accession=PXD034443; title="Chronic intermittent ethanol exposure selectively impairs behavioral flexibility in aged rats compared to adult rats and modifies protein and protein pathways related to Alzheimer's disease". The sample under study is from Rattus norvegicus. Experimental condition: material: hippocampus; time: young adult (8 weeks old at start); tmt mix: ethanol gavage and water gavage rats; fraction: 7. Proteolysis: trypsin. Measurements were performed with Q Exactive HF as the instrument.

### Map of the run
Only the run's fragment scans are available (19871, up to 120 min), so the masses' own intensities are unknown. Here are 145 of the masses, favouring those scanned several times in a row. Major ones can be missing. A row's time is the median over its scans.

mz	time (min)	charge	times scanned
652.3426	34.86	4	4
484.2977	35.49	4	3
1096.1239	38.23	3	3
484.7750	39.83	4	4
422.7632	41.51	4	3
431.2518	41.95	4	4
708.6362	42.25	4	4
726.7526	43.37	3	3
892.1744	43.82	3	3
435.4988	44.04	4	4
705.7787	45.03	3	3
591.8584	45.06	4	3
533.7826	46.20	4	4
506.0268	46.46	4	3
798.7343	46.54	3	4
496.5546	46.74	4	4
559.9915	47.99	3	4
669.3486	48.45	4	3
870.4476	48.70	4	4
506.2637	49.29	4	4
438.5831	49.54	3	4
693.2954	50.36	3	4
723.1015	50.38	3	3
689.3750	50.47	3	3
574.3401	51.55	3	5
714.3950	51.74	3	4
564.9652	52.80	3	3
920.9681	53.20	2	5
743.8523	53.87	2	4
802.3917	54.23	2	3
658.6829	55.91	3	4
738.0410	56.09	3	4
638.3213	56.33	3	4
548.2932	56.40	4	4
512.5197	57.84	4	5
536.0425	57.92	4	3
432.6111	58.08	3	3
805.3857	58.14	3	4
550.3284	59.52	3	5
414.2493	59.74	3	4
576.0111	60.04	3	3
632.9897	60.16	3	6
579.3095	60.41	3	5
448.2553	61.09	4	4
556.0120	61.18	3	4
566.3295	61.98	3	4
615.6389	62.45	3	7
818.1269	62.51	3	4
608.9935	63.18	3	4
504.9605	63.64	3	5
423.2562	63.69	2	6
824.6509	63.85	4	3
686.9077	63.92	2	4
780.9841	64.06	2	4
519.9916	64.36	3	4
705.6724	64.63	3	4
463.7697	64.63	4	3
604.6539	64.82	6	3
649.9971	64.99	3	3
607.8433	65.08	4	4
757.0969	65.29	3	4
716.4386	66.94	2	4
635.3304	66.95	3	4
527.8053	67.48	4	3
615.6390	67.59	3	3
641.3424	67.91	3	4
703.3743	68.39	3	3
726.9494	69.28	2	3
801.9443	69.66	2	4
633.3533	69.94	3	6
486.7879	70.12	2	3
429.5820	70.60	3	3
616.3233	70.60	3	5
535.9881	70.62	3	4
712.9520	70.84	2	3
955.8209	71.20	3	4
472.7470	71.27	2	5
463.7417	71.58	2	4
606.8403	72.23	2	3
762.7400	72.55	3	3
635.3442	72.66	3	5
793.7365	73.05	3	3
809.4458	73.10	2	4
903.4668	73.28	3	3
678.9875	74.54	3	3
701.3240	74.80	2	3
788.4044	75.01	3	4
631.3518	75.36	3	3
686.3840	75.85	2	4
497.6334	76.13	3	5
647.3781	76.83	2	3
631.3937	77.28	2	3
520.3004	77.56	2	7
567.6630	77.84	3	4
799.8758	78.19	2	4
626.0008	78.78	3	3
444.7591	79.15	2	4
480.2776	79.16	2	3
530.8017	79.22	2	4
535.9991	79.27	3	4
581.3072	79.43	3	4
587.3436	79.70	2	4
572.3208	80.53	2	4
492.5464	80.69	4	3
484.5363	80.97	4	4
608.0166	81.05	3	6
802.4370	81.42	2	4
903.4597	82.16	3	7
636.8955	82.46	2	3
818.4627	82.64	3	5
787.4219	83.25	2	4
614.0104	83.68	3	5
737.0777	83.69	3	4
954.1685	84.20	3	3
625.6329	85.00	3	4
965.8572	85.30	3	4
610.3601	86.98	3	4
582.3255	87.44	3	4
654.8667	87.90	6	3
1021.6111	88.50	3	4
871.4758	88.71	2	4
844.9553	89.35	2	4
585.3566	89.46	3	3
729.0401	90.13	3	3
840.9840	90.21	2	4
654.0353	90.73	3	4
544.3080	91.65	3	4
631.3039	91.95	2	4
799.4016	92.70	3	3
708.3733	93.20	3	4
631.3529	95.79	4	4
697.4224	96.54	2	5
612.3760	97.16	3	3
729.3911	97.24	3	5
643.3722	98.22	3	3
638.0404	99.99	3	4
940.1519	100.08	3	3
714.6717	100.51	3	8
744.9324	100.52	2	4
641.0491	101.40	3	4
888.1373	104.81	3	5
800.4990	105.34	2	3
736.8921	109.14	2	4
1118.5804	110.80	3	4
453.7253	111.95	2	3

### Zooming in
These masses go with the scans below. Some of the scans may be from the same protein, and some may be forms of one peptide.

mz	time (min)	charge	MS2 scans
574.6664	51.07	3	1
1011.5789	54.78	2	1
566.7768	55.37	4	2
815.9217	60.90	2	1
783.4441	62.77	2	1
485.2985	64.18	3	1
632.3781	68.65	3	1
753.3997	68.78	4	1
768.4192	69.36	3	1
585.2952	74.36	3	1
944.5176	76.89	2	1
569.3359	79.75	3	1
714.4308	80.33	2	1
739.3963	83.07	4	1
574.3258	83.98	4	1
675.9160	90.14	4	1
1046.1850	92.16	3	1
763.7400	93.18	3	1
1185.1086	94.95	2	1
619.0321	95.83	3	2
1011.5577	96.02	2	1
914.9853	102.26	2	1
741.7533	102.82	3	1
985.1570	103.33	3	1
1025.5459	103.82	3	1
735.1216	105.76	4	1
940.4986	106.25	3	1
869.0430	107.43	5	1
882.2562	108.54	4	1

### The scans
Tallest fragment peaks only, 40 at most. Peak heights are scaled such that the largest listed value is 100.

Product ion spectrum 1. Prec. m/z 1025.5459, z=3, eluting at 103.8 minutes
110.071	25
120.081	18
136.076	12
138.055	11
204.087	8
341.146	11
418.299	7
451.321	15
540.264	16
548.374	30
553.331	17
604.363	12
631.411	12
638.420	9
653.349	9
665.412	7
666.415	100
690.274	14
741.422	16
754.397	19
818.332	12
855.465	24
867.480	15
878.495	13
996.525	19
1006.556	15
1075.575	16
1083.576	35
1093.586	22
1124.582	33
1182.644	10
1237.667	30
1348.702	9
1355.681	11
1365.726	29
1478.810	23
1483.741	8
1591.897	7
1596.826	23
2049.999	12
Identified fragments:
- 540.26: y4
- 653.35: y5
- 754.40: y6
- 867.48: y7
- 996.53: y8
- 1124.58: y9
- 1237.67: y10
- 1365.73: y11
- 1478.81: y12
- 1591.90: y13
- 553.33: b2
- 666.42: b3
- 878.50: b5
- 1006.56: b6
- 1093.59: b7
- 1355.68: b9
- 1483.74: b10
- 1596.83: b11
- 1348.70: y11-NH3
- 1075.58: b7-H2O
- 638.42: a3
- 341.15: int(PDQ)
- 690.27: int(PDQSFD)
- 110.07: imm H
- 120.08: imm F
What it could be:
  [+304.2071]-TFIPDQSFDQLLQLQEITLHNNR [firm]

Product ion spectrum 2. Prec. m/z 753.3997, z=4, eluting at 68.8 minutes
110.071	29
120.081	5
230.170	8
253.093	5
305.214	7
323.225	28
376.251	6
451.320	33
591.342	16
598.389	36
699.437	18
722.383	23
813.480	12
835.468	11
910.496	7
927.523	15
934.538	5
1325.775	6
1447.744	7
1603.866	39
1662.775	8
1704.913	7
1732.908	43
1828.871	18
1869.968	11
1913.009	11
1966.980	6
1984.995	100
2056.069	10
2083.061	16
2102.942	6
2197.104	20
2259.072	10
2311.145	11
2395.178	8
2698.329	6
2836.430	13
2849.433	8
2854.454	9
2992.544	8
Identified fragments: nothing assigned
What it could be: unassigned

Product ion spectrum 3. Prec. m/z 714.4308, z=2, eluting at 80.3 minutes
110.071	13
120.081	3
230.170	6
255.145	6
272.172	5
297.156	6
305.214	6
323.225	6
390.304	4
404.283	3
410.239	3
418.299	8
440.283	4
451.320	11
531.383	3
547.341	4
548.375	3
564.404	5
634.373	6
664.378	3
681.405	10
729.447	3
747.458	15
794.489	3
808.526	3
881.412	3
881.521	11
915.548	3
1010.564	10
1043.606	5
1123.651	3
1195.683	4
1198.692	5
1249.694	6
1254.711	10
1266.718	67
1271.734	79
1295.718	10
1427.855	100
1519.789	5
Identified fragments:
- 272.17: y2
- 681.41: y6
- 794.49: y7
- 881.52: y8
- 1010.56: y9
- 418.30: b1
- 547.34: b2
- 634.37: b3
- 747.46: b4
- 915.55: b6
- 1043.61: b7
- 255.15: y2-NH3
- 664.38: y6-NH3
- 729.45: b4-H2O
- 390.30: a1
- 1427.86: p
- 297.16: int(PAQ)
- 410.24: int(LPAQ)
- 305.21: tag ion
What it could be:
  [+304.2071]-LESLPAQLPR [firm]

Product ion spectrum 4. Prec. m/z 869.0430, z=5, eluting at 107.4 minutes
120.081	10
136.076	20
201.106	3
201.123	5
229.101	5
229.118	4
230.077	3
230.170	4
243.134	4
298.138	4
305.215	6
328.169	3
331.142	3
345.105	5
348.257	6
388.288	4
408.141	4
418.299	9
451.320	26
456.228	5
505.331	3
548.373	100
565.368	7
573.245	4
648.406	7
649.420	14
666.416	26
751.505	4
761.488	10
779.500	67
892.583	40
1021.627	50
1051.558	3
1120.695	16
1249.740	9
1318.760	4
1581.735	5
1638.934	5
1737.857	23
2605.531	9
Identified fragments:
- 451.32: y1
- 548.37: y2
- 649.42: y3
- 418.30: b1
- 565.37: b2
- 666.42: b3
- 779.50: b4
- 892.58: b5
- 1021.63: b6
- 1120.70: b7
- 1249.74: b8
- 648.41: b3-H2O
- 761.49: b4-H2O
- 751.51: a4
- 201.11: int(PM-CO)
- 201.12: int(EV-CO)
- 229.10: int(PM)
- 229.12: int(EV)
- 230.08: int(ND)
- 243.13: int(IE)
- 328.17: int(PMV)
- 331.14: int(C[+57.0215]LG)
- 345.11: int(NDD)
- 408.14: int(YED)
- 456.23: int(PMVQ)
- 120.08: imm F
- 136.08: imm Y
- 305.22: tag ion
What it could be:
  [+304.2071]-LFTLIEVEC[+57.0215]LGAC[+57.0215]VNAPMVQINDDYYEDLTPK[+304.2071] picked at isotope +2 [good]

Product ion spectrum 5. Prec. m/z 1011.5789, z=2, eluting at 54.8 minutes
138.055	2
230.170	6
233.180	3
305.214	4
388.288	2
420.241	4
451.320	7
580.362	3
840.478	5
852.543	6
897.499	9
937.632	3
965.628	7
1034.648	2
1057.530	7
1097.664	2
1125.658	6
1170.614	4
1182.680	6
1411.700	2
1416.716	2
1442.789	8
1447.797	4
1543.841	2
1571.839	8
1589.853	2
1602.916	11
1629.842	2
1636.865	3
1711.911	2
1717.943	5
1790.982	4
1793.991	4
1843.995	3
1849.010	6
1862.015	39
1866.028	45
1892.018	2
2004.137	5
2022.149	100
Identified fragments:
- 451.32: y1
- 580.36: y2
- 840.48: y4
- 897.50: y5
- 1057.53: y6
- 1170.61: y7
- 1602.92: y8
- 420.24: b1
- 852.54: b2
- 965.63: b3
- 1125.66: b4
- 1182.68: b5
- 1442.79: b7
- 1571.84: b8
- 937.63: a3
- 1097.66: a4
- 1543.84: a8
- 2022.15: p
- 305.21: tag ion
What it could be:
  [+304.2071]-DK[+304.2071]LC[+57.0215]GPYEK[+304.2071] [firm]

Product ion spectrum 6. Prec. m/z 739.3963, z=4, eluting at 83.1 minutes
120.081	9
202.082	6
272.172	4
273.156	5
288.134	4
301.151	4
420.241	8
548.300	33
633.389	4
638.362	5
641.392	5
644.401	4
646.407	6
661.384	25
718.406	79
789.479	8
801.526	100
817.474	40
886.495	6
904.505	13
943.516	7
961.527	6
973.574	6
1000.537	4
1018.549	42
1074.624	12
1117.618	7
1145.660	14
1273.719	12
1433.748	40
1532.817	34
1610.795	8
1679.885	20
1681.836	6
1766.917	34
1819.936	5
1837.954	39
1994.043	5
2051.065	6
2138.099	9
Identified fragments:
- 272.17: y2
- 801.53: y4
- 973.57: y6
- 1074.62: y7
- 1145.66: y8
- 1273.72: y9
- 1433.75: y10
- 1532.82: y11
- 1679.89: y12
- 1766.92: y13
- 1837.95: y14
- 1994.04: y16
- 2051.07: y17
- 2138.10: y18
- 420.24: b1
- 548.30: b2
- 661.38: b3
- 718.41: b4
- 817.47: b5
- 904.51: b6
- 961.53: b7
- 1018.55: b8
- 1117.62: b9
- 1819.94: y14-H2O
- 886.50: b6-H2O
- 943.52: b7-H2O
- 1000.54: b8-H2O
- 633.39: a3
- 789.48: a5
- 202.08: int(SGG)
- 301.15: int(QAT)
- 120.08: imm F
What it could be:
  [+304.2071]-DQIGVSGGVASFVC[+57.0215]QATGDPK[+304.2071]PR [firm]

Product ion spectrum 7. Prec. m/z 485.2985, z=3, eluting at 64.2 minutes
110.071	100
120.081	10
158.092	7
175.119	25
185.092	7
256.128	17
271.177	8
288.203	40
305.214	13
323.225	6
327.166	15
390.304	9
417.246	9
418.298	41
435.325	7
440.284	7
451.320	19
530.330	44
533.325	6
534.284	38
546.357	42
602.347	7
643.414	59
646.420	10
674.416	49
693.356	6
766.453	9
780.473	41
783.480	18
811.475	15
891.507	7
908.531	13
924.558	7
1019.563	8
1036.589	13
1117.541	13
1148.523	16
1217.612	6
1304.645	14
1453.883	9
Identified fragments:
- 175.12: y1
- 288.20: y2
- 417.25: y3
- 530.33: y4
- 643.41: y5
- 780.47: y6
- 908.53: y7
- 1036.59: y8
- 418.30: b1
- 546.36: b2
- 674.42: b3
- 811.48: b4
- 924.56: b5
- 158.09: y1-NH3
- 271.18: y2-NH3
- 891.51: y7-NH3
- 1019.56: y8-NH3
- 390.30: a1
- 646.42: a3
- 783.48: a4
- 1453.88: p
- 110.07: imm H
- 305.21: tag ion
What it could be:
  [+304.2071]-LQQHLLEIR [firm]

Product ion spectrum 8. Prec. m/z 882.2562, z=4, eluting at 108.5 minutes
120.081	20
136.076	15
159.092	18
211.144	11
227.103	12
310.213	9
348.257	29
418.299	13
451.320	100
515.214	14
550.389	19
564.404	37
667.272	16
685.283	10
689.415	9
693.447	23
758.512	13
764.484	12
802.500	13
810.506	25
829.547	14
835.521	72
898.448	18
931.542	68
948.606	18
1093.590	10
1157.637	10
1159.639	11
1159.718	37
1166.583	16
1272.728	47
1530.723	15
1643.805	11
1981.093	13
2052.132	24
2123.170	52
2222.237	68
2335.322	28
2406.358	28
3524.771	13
Identified fragments:
- 451.32: y1
- 693.45: y3
- 764.48: y4
- 418.30: b1
- 758.51: b5
- 829.55: b6
- 1981.09: b17
- 2052.13: b18
- 2123.17: b19
- 2222.24: b20
- 2335.32: b21
- 2406.36: b22
What it could be:
  [+304.2071]-IGGILASELSVDEAALHAAVIAINEAIEK[+304.2071] [good]

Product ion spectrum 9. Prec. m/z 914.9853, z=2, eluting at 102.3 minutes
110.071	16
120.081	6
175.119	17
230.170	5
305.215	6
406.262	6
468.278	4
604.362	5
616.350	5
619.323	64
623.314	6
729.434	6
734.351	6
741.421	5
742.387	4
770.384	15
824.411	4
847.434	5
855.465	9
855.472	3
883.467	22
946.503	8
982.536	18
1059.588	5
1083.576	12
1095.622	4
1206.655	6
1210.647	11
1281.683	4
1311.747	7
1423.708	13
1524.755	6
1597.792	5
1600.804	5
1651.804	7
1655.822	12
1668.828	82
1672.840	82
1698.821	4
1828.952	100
Identified fragments:
- 175.12: y1
- 619.32: y5
- 734.35: y6
- 847.43: y7
- 946.50: y8
- 1059.59: y9
- 1206.66: y10
- 1423.71: y12
- 406.26: b1
- 623.31: b3
- 770.38: b4
- 883.47: b5
- 982.54: b6
- 1095.62: b7
- 1210.65: b8
- 1281.68: b9
- 742.39: a4
- 855.47: a5
- 1828.95: p
- 120.08: imm F
- 305.22: tag ion
What it could be:
  [+304.2071]-TGC[+57.0215]FIVIDAMLER [firm]

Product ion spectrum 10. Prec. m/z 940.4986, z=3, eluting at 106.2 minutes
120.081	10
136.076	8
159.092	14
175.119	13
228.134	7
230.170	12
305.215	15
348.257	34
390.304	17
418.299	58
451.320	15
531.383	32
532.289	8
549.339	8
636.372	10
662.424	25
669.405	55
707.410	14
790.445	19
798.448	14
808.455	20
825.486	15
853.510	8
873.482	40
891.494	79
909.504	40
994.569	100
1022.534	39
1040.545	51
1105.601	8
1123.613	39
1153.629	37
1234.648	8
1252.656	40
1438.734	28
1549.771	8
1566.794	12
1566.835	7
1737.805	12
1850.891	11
Identified fragments:
- 175.12: y1
- 669.41: y6
- 798.45: y7
- 994.57: y9
- 1123.61: y10
- 1252.66: y11
- 1438.73: y12
- 1566.79: y13
- 549.34: b2
- 636.37: b3
- 707.41: b4
- 808.46: b5
- 909.50: b6
- 1040.55: b7
- 1153.63: b8
- 1566.84: b11
- 1105.60: y10-H2O
- 1234.65: y11-H2O
- 1549.77: y13-NH3
- 790.45: b5-H2O
- 891.49: b6-H2O
- 1022.53: b7-H2O
- 228.13: int(VQ)
- 159.09: imm W
- 305.22: tag ion
What it could be:
  [+304.2071]-MLSATTMIVQWEEPVEPNGLIR picked at isotope +1 [firm]

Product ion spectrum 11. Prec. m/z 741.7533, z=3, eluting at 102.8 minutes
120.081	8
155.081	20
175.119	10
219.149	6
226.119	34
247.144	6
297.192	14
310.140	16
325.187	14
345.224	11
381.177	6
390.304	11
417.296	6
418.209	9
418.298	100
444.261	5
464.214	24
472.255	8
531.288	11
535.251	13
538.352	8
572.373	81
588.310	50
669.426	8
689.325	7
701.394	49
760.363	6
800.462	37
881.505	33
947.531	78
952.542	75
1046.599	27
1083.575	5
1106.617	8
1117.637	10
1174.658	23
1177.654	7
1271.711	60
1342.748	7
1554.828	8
Identified fragments:
- 175.12: y1
- 345.22: y3
- 531.29: y5
- 588.31: y6
- 701.39: y7
- 800.46: y8
- 947.53: y9
- 1046.60: y10
- 1117.64: y11
- 1174.66: y12
- 1271.71: y13
- 1342.75: y14
- 1554.83: y16
- 418.30: b1
- 572.37: b3
- 669.43: b4
- 881.51: b6
- 952.54: b7
- 1106.62: b9
- 1177.65: b10
- 390.30: a1
- 155.08: int(PG)
- 219.15: int(VF-CO)
- 226.12: int(APG)
- 247.14: int(VF)
- 310.14: int(PPD)
- 325.19: int(PGAV)
- 381.18: int(PPDA)
- 464.21: int(PGPPD)
- 472.26: int(PGAVF)
- 535.25: int(PGPPDA)
- 120.08: imm F
What it could be:
  [+304.2071]-LPGPPDAPGAVFVLGGEGLR [firm]

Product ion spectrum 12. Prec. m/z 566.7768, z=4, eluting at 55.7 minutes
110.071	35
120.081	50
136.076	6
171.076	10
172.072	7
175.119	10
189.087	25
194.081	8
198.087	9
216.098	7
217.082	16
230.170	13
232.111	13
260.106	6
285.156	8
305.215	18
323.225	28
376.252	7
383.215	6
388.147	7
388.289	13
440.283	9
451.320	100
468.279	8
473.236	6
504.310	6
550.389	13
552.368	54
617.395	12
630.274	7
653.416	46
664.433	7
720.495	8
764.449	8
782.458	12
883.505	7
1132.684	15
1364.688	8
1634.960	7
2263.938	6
Identified fragments:
- 451.32: y1
- 552.37: y2
- 653.42: y3
- 782.46: y4
- 883.51: y5
- 217.08: b2
- 388.15: b4
- 630.27: b6
- 764.45: y4-H2O
- 383.22: y4-NH3++
- 189.09: a2
- 172.07: int(NG)
- 198.09: int(NT-H2O)
- 216.10: int(NT)
- 285.16: int(NGL)
- 120.08: imm F
- 305.22: tag ion
What it could be:
  SENGLEFTSSGSANTETTK[+304.2071] [good]

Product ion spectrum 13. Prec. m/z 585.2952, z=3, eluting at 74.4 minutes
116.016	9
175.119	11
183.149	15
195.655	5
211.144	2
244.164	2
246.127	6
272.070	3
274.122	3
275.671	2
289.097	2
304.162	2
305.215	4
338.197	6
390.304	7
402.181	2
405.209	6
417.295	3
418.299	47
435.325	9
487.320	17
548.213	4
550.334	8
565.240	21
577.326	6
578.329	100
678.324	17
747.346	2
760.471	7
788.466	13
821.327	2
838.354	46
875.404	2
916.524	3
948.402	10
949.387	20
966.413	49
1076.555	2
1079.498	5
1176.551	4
Identified fragments:
- 175.12: y1
- 304.16: y2
- 405.21: y3
- 565.24: y4
- 678.32: y5
- 838.35: y6
- 966.41: y7
- 1079.50: y8
- 1176.55: y9
- 418.30: b1
- 578.33: b2
- 788.47: b4
- 916.52: b5
- 1076.56: b6
- 548.21: y4-NH3
- 821.33: y6-NH3
- 948.40: y7-H2O
- 949.39: y7-NH3
- 390.30: a1
- 550.33: a2
- 760.47: a4
- 183.15: int(PL-CO)
- 211.14: int(PL)
- 246.13: int(C[+57.0215]I-CO)
- 274.12: int(C[+57.0215]I)
- 289.10: int(QC[+57.0215])
- 402.18: int(LQC[+57.0215])
- 305.22: tag ion
What it could be:
  [+304.2071]-IC[+57.0215]PLQC[+57.0215]IC[+57.0215]TER [firm]

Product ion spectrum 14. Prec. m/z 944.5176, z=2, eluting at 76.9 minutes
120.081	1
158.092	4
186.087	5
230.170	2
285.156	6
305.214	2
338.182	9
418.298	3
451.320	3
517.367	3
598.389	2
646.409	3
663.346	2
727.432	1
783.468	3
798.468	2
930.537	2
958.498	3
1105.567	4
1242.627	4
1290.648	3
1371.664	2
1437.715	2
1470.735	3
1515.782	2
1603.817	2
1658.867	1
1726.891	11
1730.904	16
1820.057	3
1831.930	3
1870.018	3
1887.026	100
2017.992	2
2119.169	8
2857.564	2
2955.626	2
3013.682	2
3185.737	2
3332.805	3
Identified fragments:
- 451.32: y1
- 598.39: y2
- 727.43: y3
- 798.47: y4
- 958.50: y5
- 1105.57: y6
- 1242.63: y7
- 1371.66: y8
- 1470.74: y9
- 418.30: b1
- 517.37: b2
- 646.41: b3
- 783.47: b4
- 930.54: b5
- 1290.65: b8
- 1437.72: b9
- 120.08: imm F
- 305.21: tag ion
What it could be:
  [+304.2071]-LVEHFC[+57.0215]AEFK[+304.2071] [firm]

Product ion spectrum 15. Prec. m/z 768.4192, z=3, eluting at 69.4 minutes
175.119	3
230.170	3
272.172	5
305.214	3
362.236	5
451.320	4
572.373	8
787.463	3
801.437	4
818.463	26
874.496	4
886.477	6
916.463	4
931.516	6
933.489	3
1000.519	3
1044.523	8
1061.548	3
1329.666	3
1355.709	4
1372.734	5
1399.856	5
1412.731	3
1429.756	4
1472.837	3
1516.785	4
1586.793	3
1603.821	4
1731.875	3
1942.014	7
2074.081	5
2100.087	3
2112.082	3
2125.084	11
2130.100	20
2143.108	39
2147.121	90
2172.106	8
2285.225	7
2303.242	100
Identified fragments: nothing assigned
What it could be: unassigned

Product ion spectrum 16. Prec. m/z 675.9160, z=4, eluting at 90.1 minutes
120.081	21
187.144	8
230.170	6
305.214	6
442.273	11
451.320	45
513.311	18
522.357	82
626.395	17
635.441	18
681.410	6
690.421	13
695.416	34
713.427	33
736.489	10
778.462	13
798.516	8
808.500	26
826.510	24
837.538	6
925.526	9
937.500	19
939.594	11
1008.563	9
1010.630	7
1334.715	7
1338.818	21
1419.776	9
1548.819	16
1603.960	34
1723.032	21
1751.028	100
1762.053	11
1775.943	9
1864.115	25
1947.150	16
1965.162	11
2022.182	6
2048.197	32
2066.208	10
Identified fragments:
- 451.32: y1
- 522.36: y2
- 635.44: y3
- 736.49: y4
- 837.54: y5
- 1762.05: y14
- 442.27: b1
- 513.31: b2
- 626.40: b3
- 713.43: b4
- 826.51: b5
- 939.59: b6
- 1010.63: b7
- 1338.82: b10
- 1603.96: b13
- 1751.03: b14
- 1864.12: b15
- 1965.16: b16
- 2066.21: b17
- 695.42: b4-H2O
- 808.50: b5-H2O
- 1947.15: b16-H2O
- 2048.20: b17-H2O
- 798.52: a5
- 1723.03: a14
- 120.08: imm F
- 305.21: tag ion
What it could be:
  [+304.2071]-HALSLIATARPPAFITTIAK[+304.2071] [firm]

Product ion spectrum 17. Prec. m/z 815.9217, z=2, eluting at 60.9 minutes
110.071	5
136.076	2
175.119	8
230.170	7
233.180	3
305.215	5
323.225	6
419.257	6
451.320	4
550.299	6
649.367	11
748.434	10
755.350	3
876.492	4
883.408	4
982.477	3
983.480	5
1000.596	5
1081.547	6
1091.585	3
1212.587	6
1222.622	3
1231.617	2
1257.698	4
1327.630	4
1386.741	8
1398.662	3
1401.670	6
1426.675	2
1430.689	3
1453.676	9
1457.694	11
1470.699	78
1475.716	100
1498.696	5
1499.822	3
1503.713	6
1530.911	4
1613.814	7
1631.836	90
Identified fragments:
- 175.12: y1
- 755.35: y6
- 883.41: y7
- 982.48: y8
- 1081.55: y9
- 1212.59: y10
- 419.26: b1
- 550.30: b2
- 649.37: b3
- 748.43: b4
- 876.49: b5
- 1091.59: b7
- 1222.62: b8
- 136.08: imm Y
- 305.22: tag ion
What it could be:
  [+304.2071]-NMVVQTNMYAR [firm]

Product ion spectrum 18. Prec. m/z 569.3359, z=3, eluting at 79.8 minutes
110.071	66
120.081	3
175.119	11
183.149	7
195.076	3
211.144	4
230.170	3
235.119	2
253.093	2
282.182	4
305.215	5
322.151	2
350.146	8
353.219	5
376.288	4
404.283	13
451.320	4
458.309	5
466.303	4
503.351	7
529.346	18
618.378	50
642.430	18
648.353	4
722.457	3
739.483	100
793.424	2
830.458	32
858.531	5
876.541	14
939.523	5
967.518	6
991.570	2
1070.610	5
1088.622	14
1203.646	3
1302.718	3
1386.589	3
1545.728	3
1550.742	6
Identified fragments:
- 175.12: y1
- 458.31: y4
- 529.35: y5
- 642.43: y6
- 739.48: y7
- 876.54: y8
- 991.57: y9
- 1088.62: y10
- 1203.65: y11
- 1302.72: y12
- 404.28: b1
- 503.35: b2
- 618.38: b3
- 830.46: b5
- 967.52: b6
- 722.46: y7-NH3
- 1070.61: y10-H2O
- 376.29: a1
- 939.52: a6
- 183.15: int(PL-CO)
- 211.14: int(PL)
- 235.12: int(HP)
- 253.09: int(DH)
- 282.18: int(PLA)
- 350.15: int(PDH)
- 353.22: int(PLAA)
- 466.30: int(PLAAL)
- 110.07: imm H
- 305.22: tag ion
What it could be:
  [+304.2071]-VVDPDHPLAALVR [firm]

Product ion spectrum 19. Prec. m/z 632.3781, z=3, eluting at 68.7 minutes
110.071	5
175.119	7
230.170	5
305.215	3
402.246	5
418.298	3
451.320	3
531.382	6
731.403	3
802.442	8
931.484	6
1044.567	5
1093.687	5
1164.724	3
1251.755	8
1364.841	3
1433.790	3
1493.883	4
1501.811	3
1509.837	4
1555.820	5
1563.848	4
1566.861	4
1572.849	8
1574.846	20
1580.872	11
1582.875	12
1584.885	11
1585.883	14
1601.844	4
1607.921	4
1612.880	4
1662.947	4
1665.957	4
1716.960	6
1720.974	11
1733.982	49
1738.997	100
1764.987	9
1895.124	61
Identified fragments:
- 175.12: y1
- 402.25: y3
- 731.40: y6
- 802.44: y7
- 931.48: y8
- 1044.57: y9
- 1093.69: b4
- 1164.72: b5
- 1251.76: b6
- 1364.84: b7
- 1493.88: b8
- 1607.92: b9
- 1895.12: p
- 305.22: tag ion
What it could be:
  [+304.2071]-NK[+304.2071]LEASIENLR [good]

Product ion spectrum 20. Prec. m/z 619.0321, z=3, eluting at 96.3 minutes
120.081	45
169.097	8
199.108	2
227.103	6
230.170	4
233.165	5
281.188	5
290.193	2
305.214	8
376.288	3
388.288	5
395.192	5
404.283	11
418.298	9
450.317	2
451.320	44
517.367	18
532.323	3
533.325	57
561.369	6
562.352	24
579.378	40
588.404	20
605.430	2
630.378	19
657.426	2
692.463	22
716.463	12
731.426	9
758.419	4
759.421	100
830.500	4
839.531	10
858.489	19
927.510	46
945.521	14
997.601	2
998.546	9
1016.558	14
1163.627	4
Identified fragments:
- 451.32: y1
- 579.38: y2
- 290.19: y2++
- 692.46: y3
- 839.53: y4
- 997.60: y6
- 418.30: b1
- 533.33: b2
- 630.38: b3
- 759.42: b4
- 858.49: b5
- 945.52: b6
- 1016.56: b7
- 1163.63: b8
- 561.37: y2-H2O
- 562.35: y2-NH3
- 927.51: b6-H2O
- 998.55: b7-H2O
- 731.43: a4
- 830.50: a5
- 199.11: int(PE-CO)
- 227.10: int(PE)
- 120.08: imm F
- 305.21: tag ion
What it could be:
  [+304.2071]-IDPEVSAFLQK[+304.2071] [firm]

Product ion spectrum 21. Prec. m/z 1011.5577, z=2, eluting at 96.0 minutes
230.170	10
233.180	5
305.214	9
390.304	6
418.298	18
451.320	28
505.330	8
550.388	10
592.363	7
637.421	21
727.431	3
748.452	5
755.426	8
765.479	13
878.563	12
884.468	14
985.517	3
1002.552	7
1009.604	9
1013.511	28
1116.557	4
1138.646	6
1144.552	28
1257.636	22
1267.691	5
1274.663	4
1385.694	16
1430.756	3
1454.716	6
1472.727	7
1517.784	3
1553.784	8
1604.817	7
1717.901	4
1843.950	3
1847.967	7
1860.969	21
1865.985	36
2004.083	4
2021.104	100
Identified fragments:
- 451.32: y1
- 550.39: y2
- 637.42: y3
- 765.48: y4
- 878.56: y5
- 1009.60: y6
- 1138.65: y7
- 1267.69: y8
- 1430.76: y9
- 1517.78: y10
- 1604.82: y11
- 418.30: b1
- 505.33: b2
- 592.36: b3
- 755.43: b4
- 884.47: b5
- 1013.51: b6
- 1144.55: b7
- 1257.64: b8
- 1385.69: b9
- 1472.73: b10
- 748.45: y4-NH3
- 1454.72: b10-H2O
- 1553.78: b11-H2O
- 390.30: a1
- 727.43: a4
- 985.52: a6
- 1116.56: a7
- 1002.55: p-H2O++
- 305.21: tag ion
What it could be:
  [+304.2071]-LSSYEEMLQSVK[+304.2071] [firm]

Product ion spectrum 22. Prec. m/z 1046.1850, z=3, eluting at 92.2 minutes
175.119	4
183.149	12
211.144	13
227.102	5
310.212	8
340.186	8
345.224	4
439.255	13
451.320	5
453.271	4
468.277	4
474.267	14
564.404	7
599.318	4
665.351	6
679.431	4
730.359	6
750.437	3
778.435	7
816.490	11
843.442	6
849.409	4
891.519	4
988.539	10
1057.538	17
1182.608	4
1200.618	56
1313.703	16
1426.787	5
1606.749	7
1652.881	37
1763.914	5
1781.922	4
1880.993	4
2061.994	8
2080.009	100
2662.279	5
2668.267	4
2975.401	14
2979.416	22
Identified fragments:
- 175.12: y1
- 345.22: y3
- 474.27: y4
- 849.41: y7
- 2080.01: y20
- 468.28: b1
- 599.32: b2
- 730.36: b3
- 843.44: b4
- 1057.54: b6
- 1606.75: y15-H2O
- 2061.99: y20-H2O
What it could be:
  [+304.2071]-YMMIVDPAISSSGPAGSYRPYDEGLR [good]

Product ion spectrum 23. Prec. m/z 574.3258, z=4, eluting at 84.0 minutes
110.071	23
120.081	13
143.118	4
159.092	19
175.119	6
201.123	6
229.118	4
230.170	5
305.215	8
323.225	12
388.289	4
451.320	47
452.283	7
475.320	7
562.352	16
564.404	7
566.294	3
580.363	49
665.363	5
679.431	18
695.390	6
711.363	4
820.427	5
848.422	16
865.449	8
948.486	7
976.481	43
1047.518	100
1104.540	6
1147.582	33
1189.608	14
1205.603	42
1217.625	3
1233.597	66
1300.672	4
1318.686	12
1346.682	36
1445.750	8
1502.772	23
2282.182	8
Identified fragments:
- 451.32: y1
- 580.36: y2
- 679.43: y3
- 711.36: b4
- 848.42: b5
- 976.48: b6
- 1047.52: b7
- 1233.60: b8
- 1346.68: b9
- 1445.75: b10
- 1502.77: b11
- 562.35: y2-H2O
- 820.43: a5
- 948.49: a6
- 1205.60: a8
- 1318.69: a9
- 201.12: int(VE-CO)
- 229.12: int(VE)
- 110.07: imm H
- 159.09: imm W
- 305.22: tag ion
What it could be:
  [+304.2071]-YGEGHQAWIVGIVEK[+304.2071] [firm]

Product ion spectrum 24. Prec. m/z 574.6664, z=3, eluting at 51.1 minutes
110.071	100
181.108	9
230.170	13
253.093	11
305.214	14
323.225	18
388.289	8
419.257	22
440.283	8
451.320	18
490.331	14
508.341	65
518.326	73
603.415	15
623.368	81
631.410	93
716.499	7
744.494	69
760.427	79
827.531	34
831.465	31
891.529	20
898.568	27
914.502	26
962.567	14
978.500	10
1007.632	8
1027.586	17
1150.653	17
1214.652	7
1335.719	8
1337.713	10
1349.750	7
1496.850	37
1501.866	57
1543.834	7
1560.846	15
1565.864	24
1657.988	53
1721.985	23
Identified fragments:
- 451.32: y1
- 508.34: y2
- 623.37: y3
- 760.43: y4
- 831.47: y5
- 978.50: y6
- 419.26: b1
- 518.33: b2
- 631.41: b3
- 744.49: b4
- 891.53: b5
- 962.57: b6
- 1214.65: b8
- 914.50: y6-CH4SO
- 1027.59: y7-CH4SO
- 827.53: b5-CH4SO
- 898.57: b6-CH4SO
- 1150.65: b8-CH4SO
- 490.33: a2
- 603.42: a3
- 716.50: a4
- 1721.99: p
- 253.09: int(HD)
- 110.07: imm H
- 305.21: tag ion
What it could be:
  [+304.2071]-NVILM[+15.9949]AHDGK[+304.2071] [firm]

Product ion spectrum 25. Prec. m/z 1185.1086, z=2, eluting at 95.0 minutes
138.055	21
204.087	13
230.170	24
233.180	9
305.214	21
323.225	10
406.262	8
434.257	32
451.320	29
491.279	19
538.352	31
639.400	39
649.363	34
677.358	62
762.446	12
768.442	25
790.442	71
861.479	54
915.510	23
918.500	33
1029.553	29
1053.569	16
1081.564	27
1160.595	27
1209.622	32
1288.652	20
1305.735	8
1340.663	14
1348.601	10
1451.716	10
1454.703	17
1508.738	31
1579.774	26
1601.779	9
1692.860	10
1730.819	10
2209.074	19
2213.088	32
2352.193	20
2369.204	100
Identified fragments:
- 451.32: y1
- 538.35: y2
- 639.40: y3
- 768.44: y4
- 915.51: y5
- 1029.55: y6
- 1160.60: y7
- 1288.65: y8
- 1451.72: y9
- 1508.74: y10
- 1579.77: y11
- 1692.86: y12
- 434.26: b1
- 491.28: b2
- 677.36: b3
- 790.44: b4
- 861.48: b5
- 918.50: b6
- 1081.56: b7
- 1209.62: b8
- 1340.66: b9
- 1454.70: b10
- 1601.78: b11
- 1730.82: b12
- 406.26: a1
- 649.36: a3
- 762.45: a4
- 1053.57: a7
- 2369.20: p
- 305.21: tag ion
What it could be:
  [+304.2071]-EGWLAGYQMNFETSK[+304.2071] [firm]

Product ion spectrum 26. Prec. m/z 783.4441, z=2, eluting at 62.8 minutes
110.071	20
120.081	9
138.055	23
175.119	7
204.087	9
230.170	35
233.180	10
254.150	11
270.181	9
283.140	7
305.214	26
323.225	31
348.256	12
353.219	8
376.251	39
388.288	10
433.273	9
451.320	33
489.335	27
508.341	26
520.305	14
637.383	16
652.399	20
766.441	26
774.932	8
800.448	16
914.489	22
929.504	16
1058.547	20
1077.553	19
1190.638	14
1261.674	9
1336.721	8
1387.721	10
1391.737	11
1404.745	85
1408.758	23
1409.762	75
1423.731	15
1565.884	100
Identified fragments:
- 451.32: y1
- 508.34: y2
- 637.38: y3
- 800.45: y4
- 914.49: y5
- 1077.55: y6
- 1190.64: y7
- 376.25: b1
- 489.34: b2
- 652.40: b3
- 766.44: b4
- 929.50: b5
- 1058.55: b6
- 348.26: a1
- 774.93: p-NH3++
- 1565.88: p
- 305.21: tag ion
What it could be:
  [+304.2071]-ALYNYEGK[+304.2071] [firm]

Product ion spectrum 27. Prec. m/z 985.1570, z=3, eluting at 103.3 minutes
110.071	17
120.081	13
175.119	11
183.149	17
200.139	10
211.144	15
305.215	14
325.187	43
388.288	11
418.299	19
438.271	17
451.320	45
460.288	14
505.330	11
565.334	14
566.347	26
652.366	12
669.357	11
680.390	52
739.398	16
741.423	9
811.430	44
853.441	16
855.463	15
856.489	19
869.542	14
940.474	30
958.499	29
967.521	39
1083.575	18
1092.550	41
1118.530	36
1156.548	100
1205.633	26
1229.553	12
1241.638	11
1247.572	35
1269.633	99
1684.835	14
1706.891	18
Identified fragments:
- 451.32: y1
- 566.35: y2
- 680.39: y3
- 811.43: y4
- 958.50: y5
- 1118.53: y6
- 1247.57: y7
- 1684.84: y11
- 418.30: b1
- 565.33: b2
- 652.37: b3
- 739.40: b4
- 853.44: b5
- 940.47: b6
- 1156.55: b8
- 1269.63: b9
- 1706.89: b13
- 1229.55: y7-H2O
- 1092.55: b8-CH4SO
- 1205.63: b9-CH4SO
- 1241.64: a9
- 183.15: int(LP-CO)
- 211.14: int(LP)
- 325.19: int(PLN)
- 438.27: int(LPLN)
- 120.08: imm F
- 305.22: tag ion
What it could be:
  [+304.2071]-LM[+15.9949]SSNSTDLPLNIEC[+57.0215]FMNDK[+304.2071] [firm]

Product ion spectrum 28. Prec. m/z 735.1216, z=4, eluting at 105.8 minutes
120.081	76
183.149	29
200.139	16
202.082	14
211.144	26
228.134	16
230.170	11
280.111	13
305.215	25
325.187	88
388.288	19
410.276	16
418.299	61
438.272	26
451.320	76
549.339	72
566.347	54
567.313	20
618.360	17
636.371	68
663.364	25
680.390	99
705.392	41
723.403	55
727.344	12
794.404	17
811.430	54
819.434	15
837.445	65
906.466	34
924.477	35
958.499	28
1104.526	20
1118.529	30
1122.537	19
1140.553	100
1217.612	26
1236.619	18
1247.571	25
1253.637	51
Against scan 27, this peptide measures about 15.99 Da lighter. Shared peaks include scan 27's b1, y1, y2, y3, y4, y5, y6 and y7. Shifted by that mass: scan 27's b2 to 549.34, b3 to 636.37, b4 to 723.40, b5 to 837.45, b6 to 924.48.
Identified fragments:
- 451.32: y1
- 566.35: y2
- 680.39: y3
- 811.43: y4
- 958.50: y5
- 1118.53: y6
- 1247.57: y7
- 418.30: b1
- 549.34: b2
- 636.37: b3
- 723.40: b4
- 837.45: b5
- 924.48: b6
- 1140.55: b8
- 1253.64: b9
- 663.36: y3-NH3
- 618.36: b3-H2O
- 705.39: b4-H2O
- 819.43: b5-H2O
- 906.47: b6-H2O
- 1122.54: b8-H2O
- 1236.62: b9-NH3
- 183.15: int(LP-CO)
- 200.14: int(LN-CO)
- 202.08: int(SN)
- 211.14: int(LP)
- 228.13: int(LN)
- 325.19: int(PLN)
- 438.27: int(LPLN)
- 567.31: int(PLNIE)
- 727.34: int(PLNIEC[+57.0215])
- 120.08: imm F
- 305.22: tag ion
What it could be:
  [+304.2071]-LMSSNSTDLPLNIEC[+57.0215]FMNDK[+304.2071] [firm]

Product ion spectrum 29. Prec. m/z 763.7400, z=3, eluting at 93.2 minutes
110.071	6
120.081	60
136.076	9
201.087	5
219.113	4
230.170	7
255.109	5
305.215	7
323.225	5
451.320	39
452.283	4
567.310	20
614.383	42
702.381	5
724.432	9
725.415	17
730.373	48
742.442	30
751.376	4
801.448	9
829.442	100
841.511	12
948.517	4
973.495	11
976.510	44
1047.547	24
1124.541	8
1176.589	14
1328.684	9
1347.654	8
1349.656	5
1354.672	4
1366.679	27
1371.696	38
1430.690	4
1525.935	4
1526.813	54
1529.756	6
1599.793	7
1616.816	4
Identified fragments:
- 451.32: y1
- 614.38: y2
- 742.44: y3
- 841.51: y4
- 452.28: b1
- 567.31: b2
- 730.37: b3
- 829.44: b4
- 976.51: b5
- 1047.55: b6
- 1176.59: b7
- 1347.65: b9
- 724.43: y3-H2O
- 725.42: y3-NH3
- 1430.69: b10-H2O
- 1529.76: b11-H2O
- 702.38: a3
- 801.45: a4
- 948.52: a5
- 201.09: int(AE)
- 219.11: int(FA)
- 120.08: imm F
- 136.08: imm Y
- 305.22: tag ion
What it could be:
  [+304.2071]-FDYVFAENGTVQYK[+304.2071] [firm]

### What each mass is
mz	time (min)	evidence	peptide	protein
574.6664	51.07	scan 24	[+304.2071]-NVILM[+15.9949]AHDGK[+304.2071]	Wdr7
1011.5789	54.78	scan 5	[+304.2071]-DK[+304.2071]LC[+57.0215]GPYEK[+304.2071]	Hsph1
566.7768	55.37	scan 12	SENGLEFTSSGSANTETTK[+304.2071]	Vdac1
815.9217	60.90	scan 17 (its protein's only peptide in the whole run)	[+304.2071]-NMVVQTNMYAR	Pgbd5 (rests on one peptide)
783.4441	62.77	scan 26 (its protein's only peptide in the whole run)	[+304.2071]-ALYNYEGK[+304.2071]	Sh3rf1 (rests on one peptide)
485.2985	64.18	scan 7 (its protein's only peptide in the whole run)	[+304.2071]-LQQHLLEIR	Ccdc85c (rests on one peptide)
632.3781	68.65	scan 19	[+304.2071]-NK[+304.2071]LEASIENLR	Iqgap2
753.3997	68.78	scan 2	no label	-
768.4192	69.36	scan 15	no label	-
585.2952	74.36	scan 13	[+304.2071]-IC[+57.0215]PLQC[+57.0215]IC[+57.0215]TER	Omg
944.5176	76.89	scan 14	[+304.2071]-LVEHFC[+57.0215]AEFK[+304.2071]	Hsph1
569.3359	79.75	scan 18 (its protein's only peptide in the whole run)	[+304.2071]-VVDPDHPLAALVR	Sfswap (rests on one peptide)
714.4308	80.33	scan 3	[+304.2071]-LESLPAQLPR	Omg
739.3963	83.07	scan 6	[+304.2071]-DQIGVSGGVASFVC[+57.0215]QATGDPK[+304.2071]PR	Ptprs
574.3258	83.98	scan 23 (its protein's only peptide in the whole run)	[+304.2071]-YGEGHQAWIVGIVEK[+304.2071]	Selenide, water dikinase 2 (A0A8I6AUE8) (rests on one peptide)
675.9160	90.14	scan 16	[+304.2071]-HALSLIATARPPAFITTIAK[+304.2071]	Wdr7
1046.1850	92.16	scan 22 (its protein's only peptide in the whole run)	[+304.2071]-YMMIVDPAISSSGPAGSYRPYDEGLR	Gaa (rests on one peptide)
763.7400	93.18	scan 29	[+304.2071]-FDYVFAENGTVQYK[+304.2071]	Pmm1
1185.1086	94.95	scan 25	[+304.2071]-EGWLAGYQMNFETSK[+304.2071]	Vdac1
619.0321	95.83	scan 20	[+304.2071]-IDPEVSAFLQK[+304.2071]	Pmm1
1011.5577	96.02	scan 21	[+304.2071]-LSSYEEMLQSVK[+304.2071]	Exoc1
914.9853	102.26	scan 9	[+304.2071]-TGC[+57.0215]FIVIDAMLER	Ptprs (or a close relative)
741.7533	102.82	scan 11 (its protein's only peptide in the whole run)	[+304.2071]-LPGPPDAPGAVFVLGGEGLR	Pdxp (rests on one peptide)
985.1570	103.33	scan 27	[+304.2071]-LM[+15.9949]SSNSTDLPLNIEC[+57.0215]FMNDK[+304.2071]	Hsph1
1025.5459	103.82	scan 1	[+304.2071]-TFIPDQSFDQLLQLQEITLHNNR	Omg
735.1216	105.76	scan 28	[+304.2071]-LMSSNSTDLPLNIEC[+57.0215]FMNDK[+304.2071]	Hsph1
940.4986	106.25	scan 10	[+304.2071]-MLSATTMIVQWEEPVEPNGLIR picked at isotope +1	Ptprs
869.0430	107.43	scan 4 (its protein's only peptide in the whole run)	[+304.2071]-LFTLIEVEC[+57.0215]LGAC[+57.0215]VNAPMVQINDDYYEDLTPK[+304.2071] picked at isotope +2	Ndufv2 (rests on one peptide)
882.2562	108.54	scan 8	[+304.2071]-IGGILASELSVDEAALHAAVIAINEAIEK[+304.2071]	Iqgap2

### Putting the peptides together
- Scans 1, 3 and 13: 3 peptides of Oligodendrocyte-myelin glycoprotein (Omg, F7EYB9). These scans cover residues 28-38, 93-102 and 207-229 of its 443 residues.
- Scans 5, 14, 27 and 28: 3 peptides of Heat shock protein 105 kDa (Hsph1, Q66HA8). These scans cover residues 240-249, 276-295 and 648-656 of its 858 residues.
- Scans 6, 9 and 10: 3 peptides of Receptor-type tyrosine-protein phosphatase S (Ptprs, Q64605). These scans cover residues 41-63, 424-445 and 1555-1567 of its 1907 residues. 1 of the peptides could also come from a close relative.
- Scans 8 and 19: 2 peptides of IQ motif containing GTPase activating protein 2 (Iqgap2, A0A8I6AM38). These scans cover residues 199-227 and 1042-1052 of its 1575 residues.
- Scans 12 and 25: 2 peptides of Non-selective voltage-gated ion channel VDAC1 (Vdac1, Q9Z2L0). These scans cover residues 35-53 and 147-161 of its 283 residues.
- Scans 16 and 24: 2 peptides of WD repeat-containing protein 7 (Wdr7, Q9ERH3). These scans cover residues 1255-1274 and 1473-1482 of its 1488 residues.
- Scans 20 and 29: 2 peptides of Phosphomannomutase (Pmm1, A6HT35). These scans cover residues 31-41 and 73-86 of its 262 residues.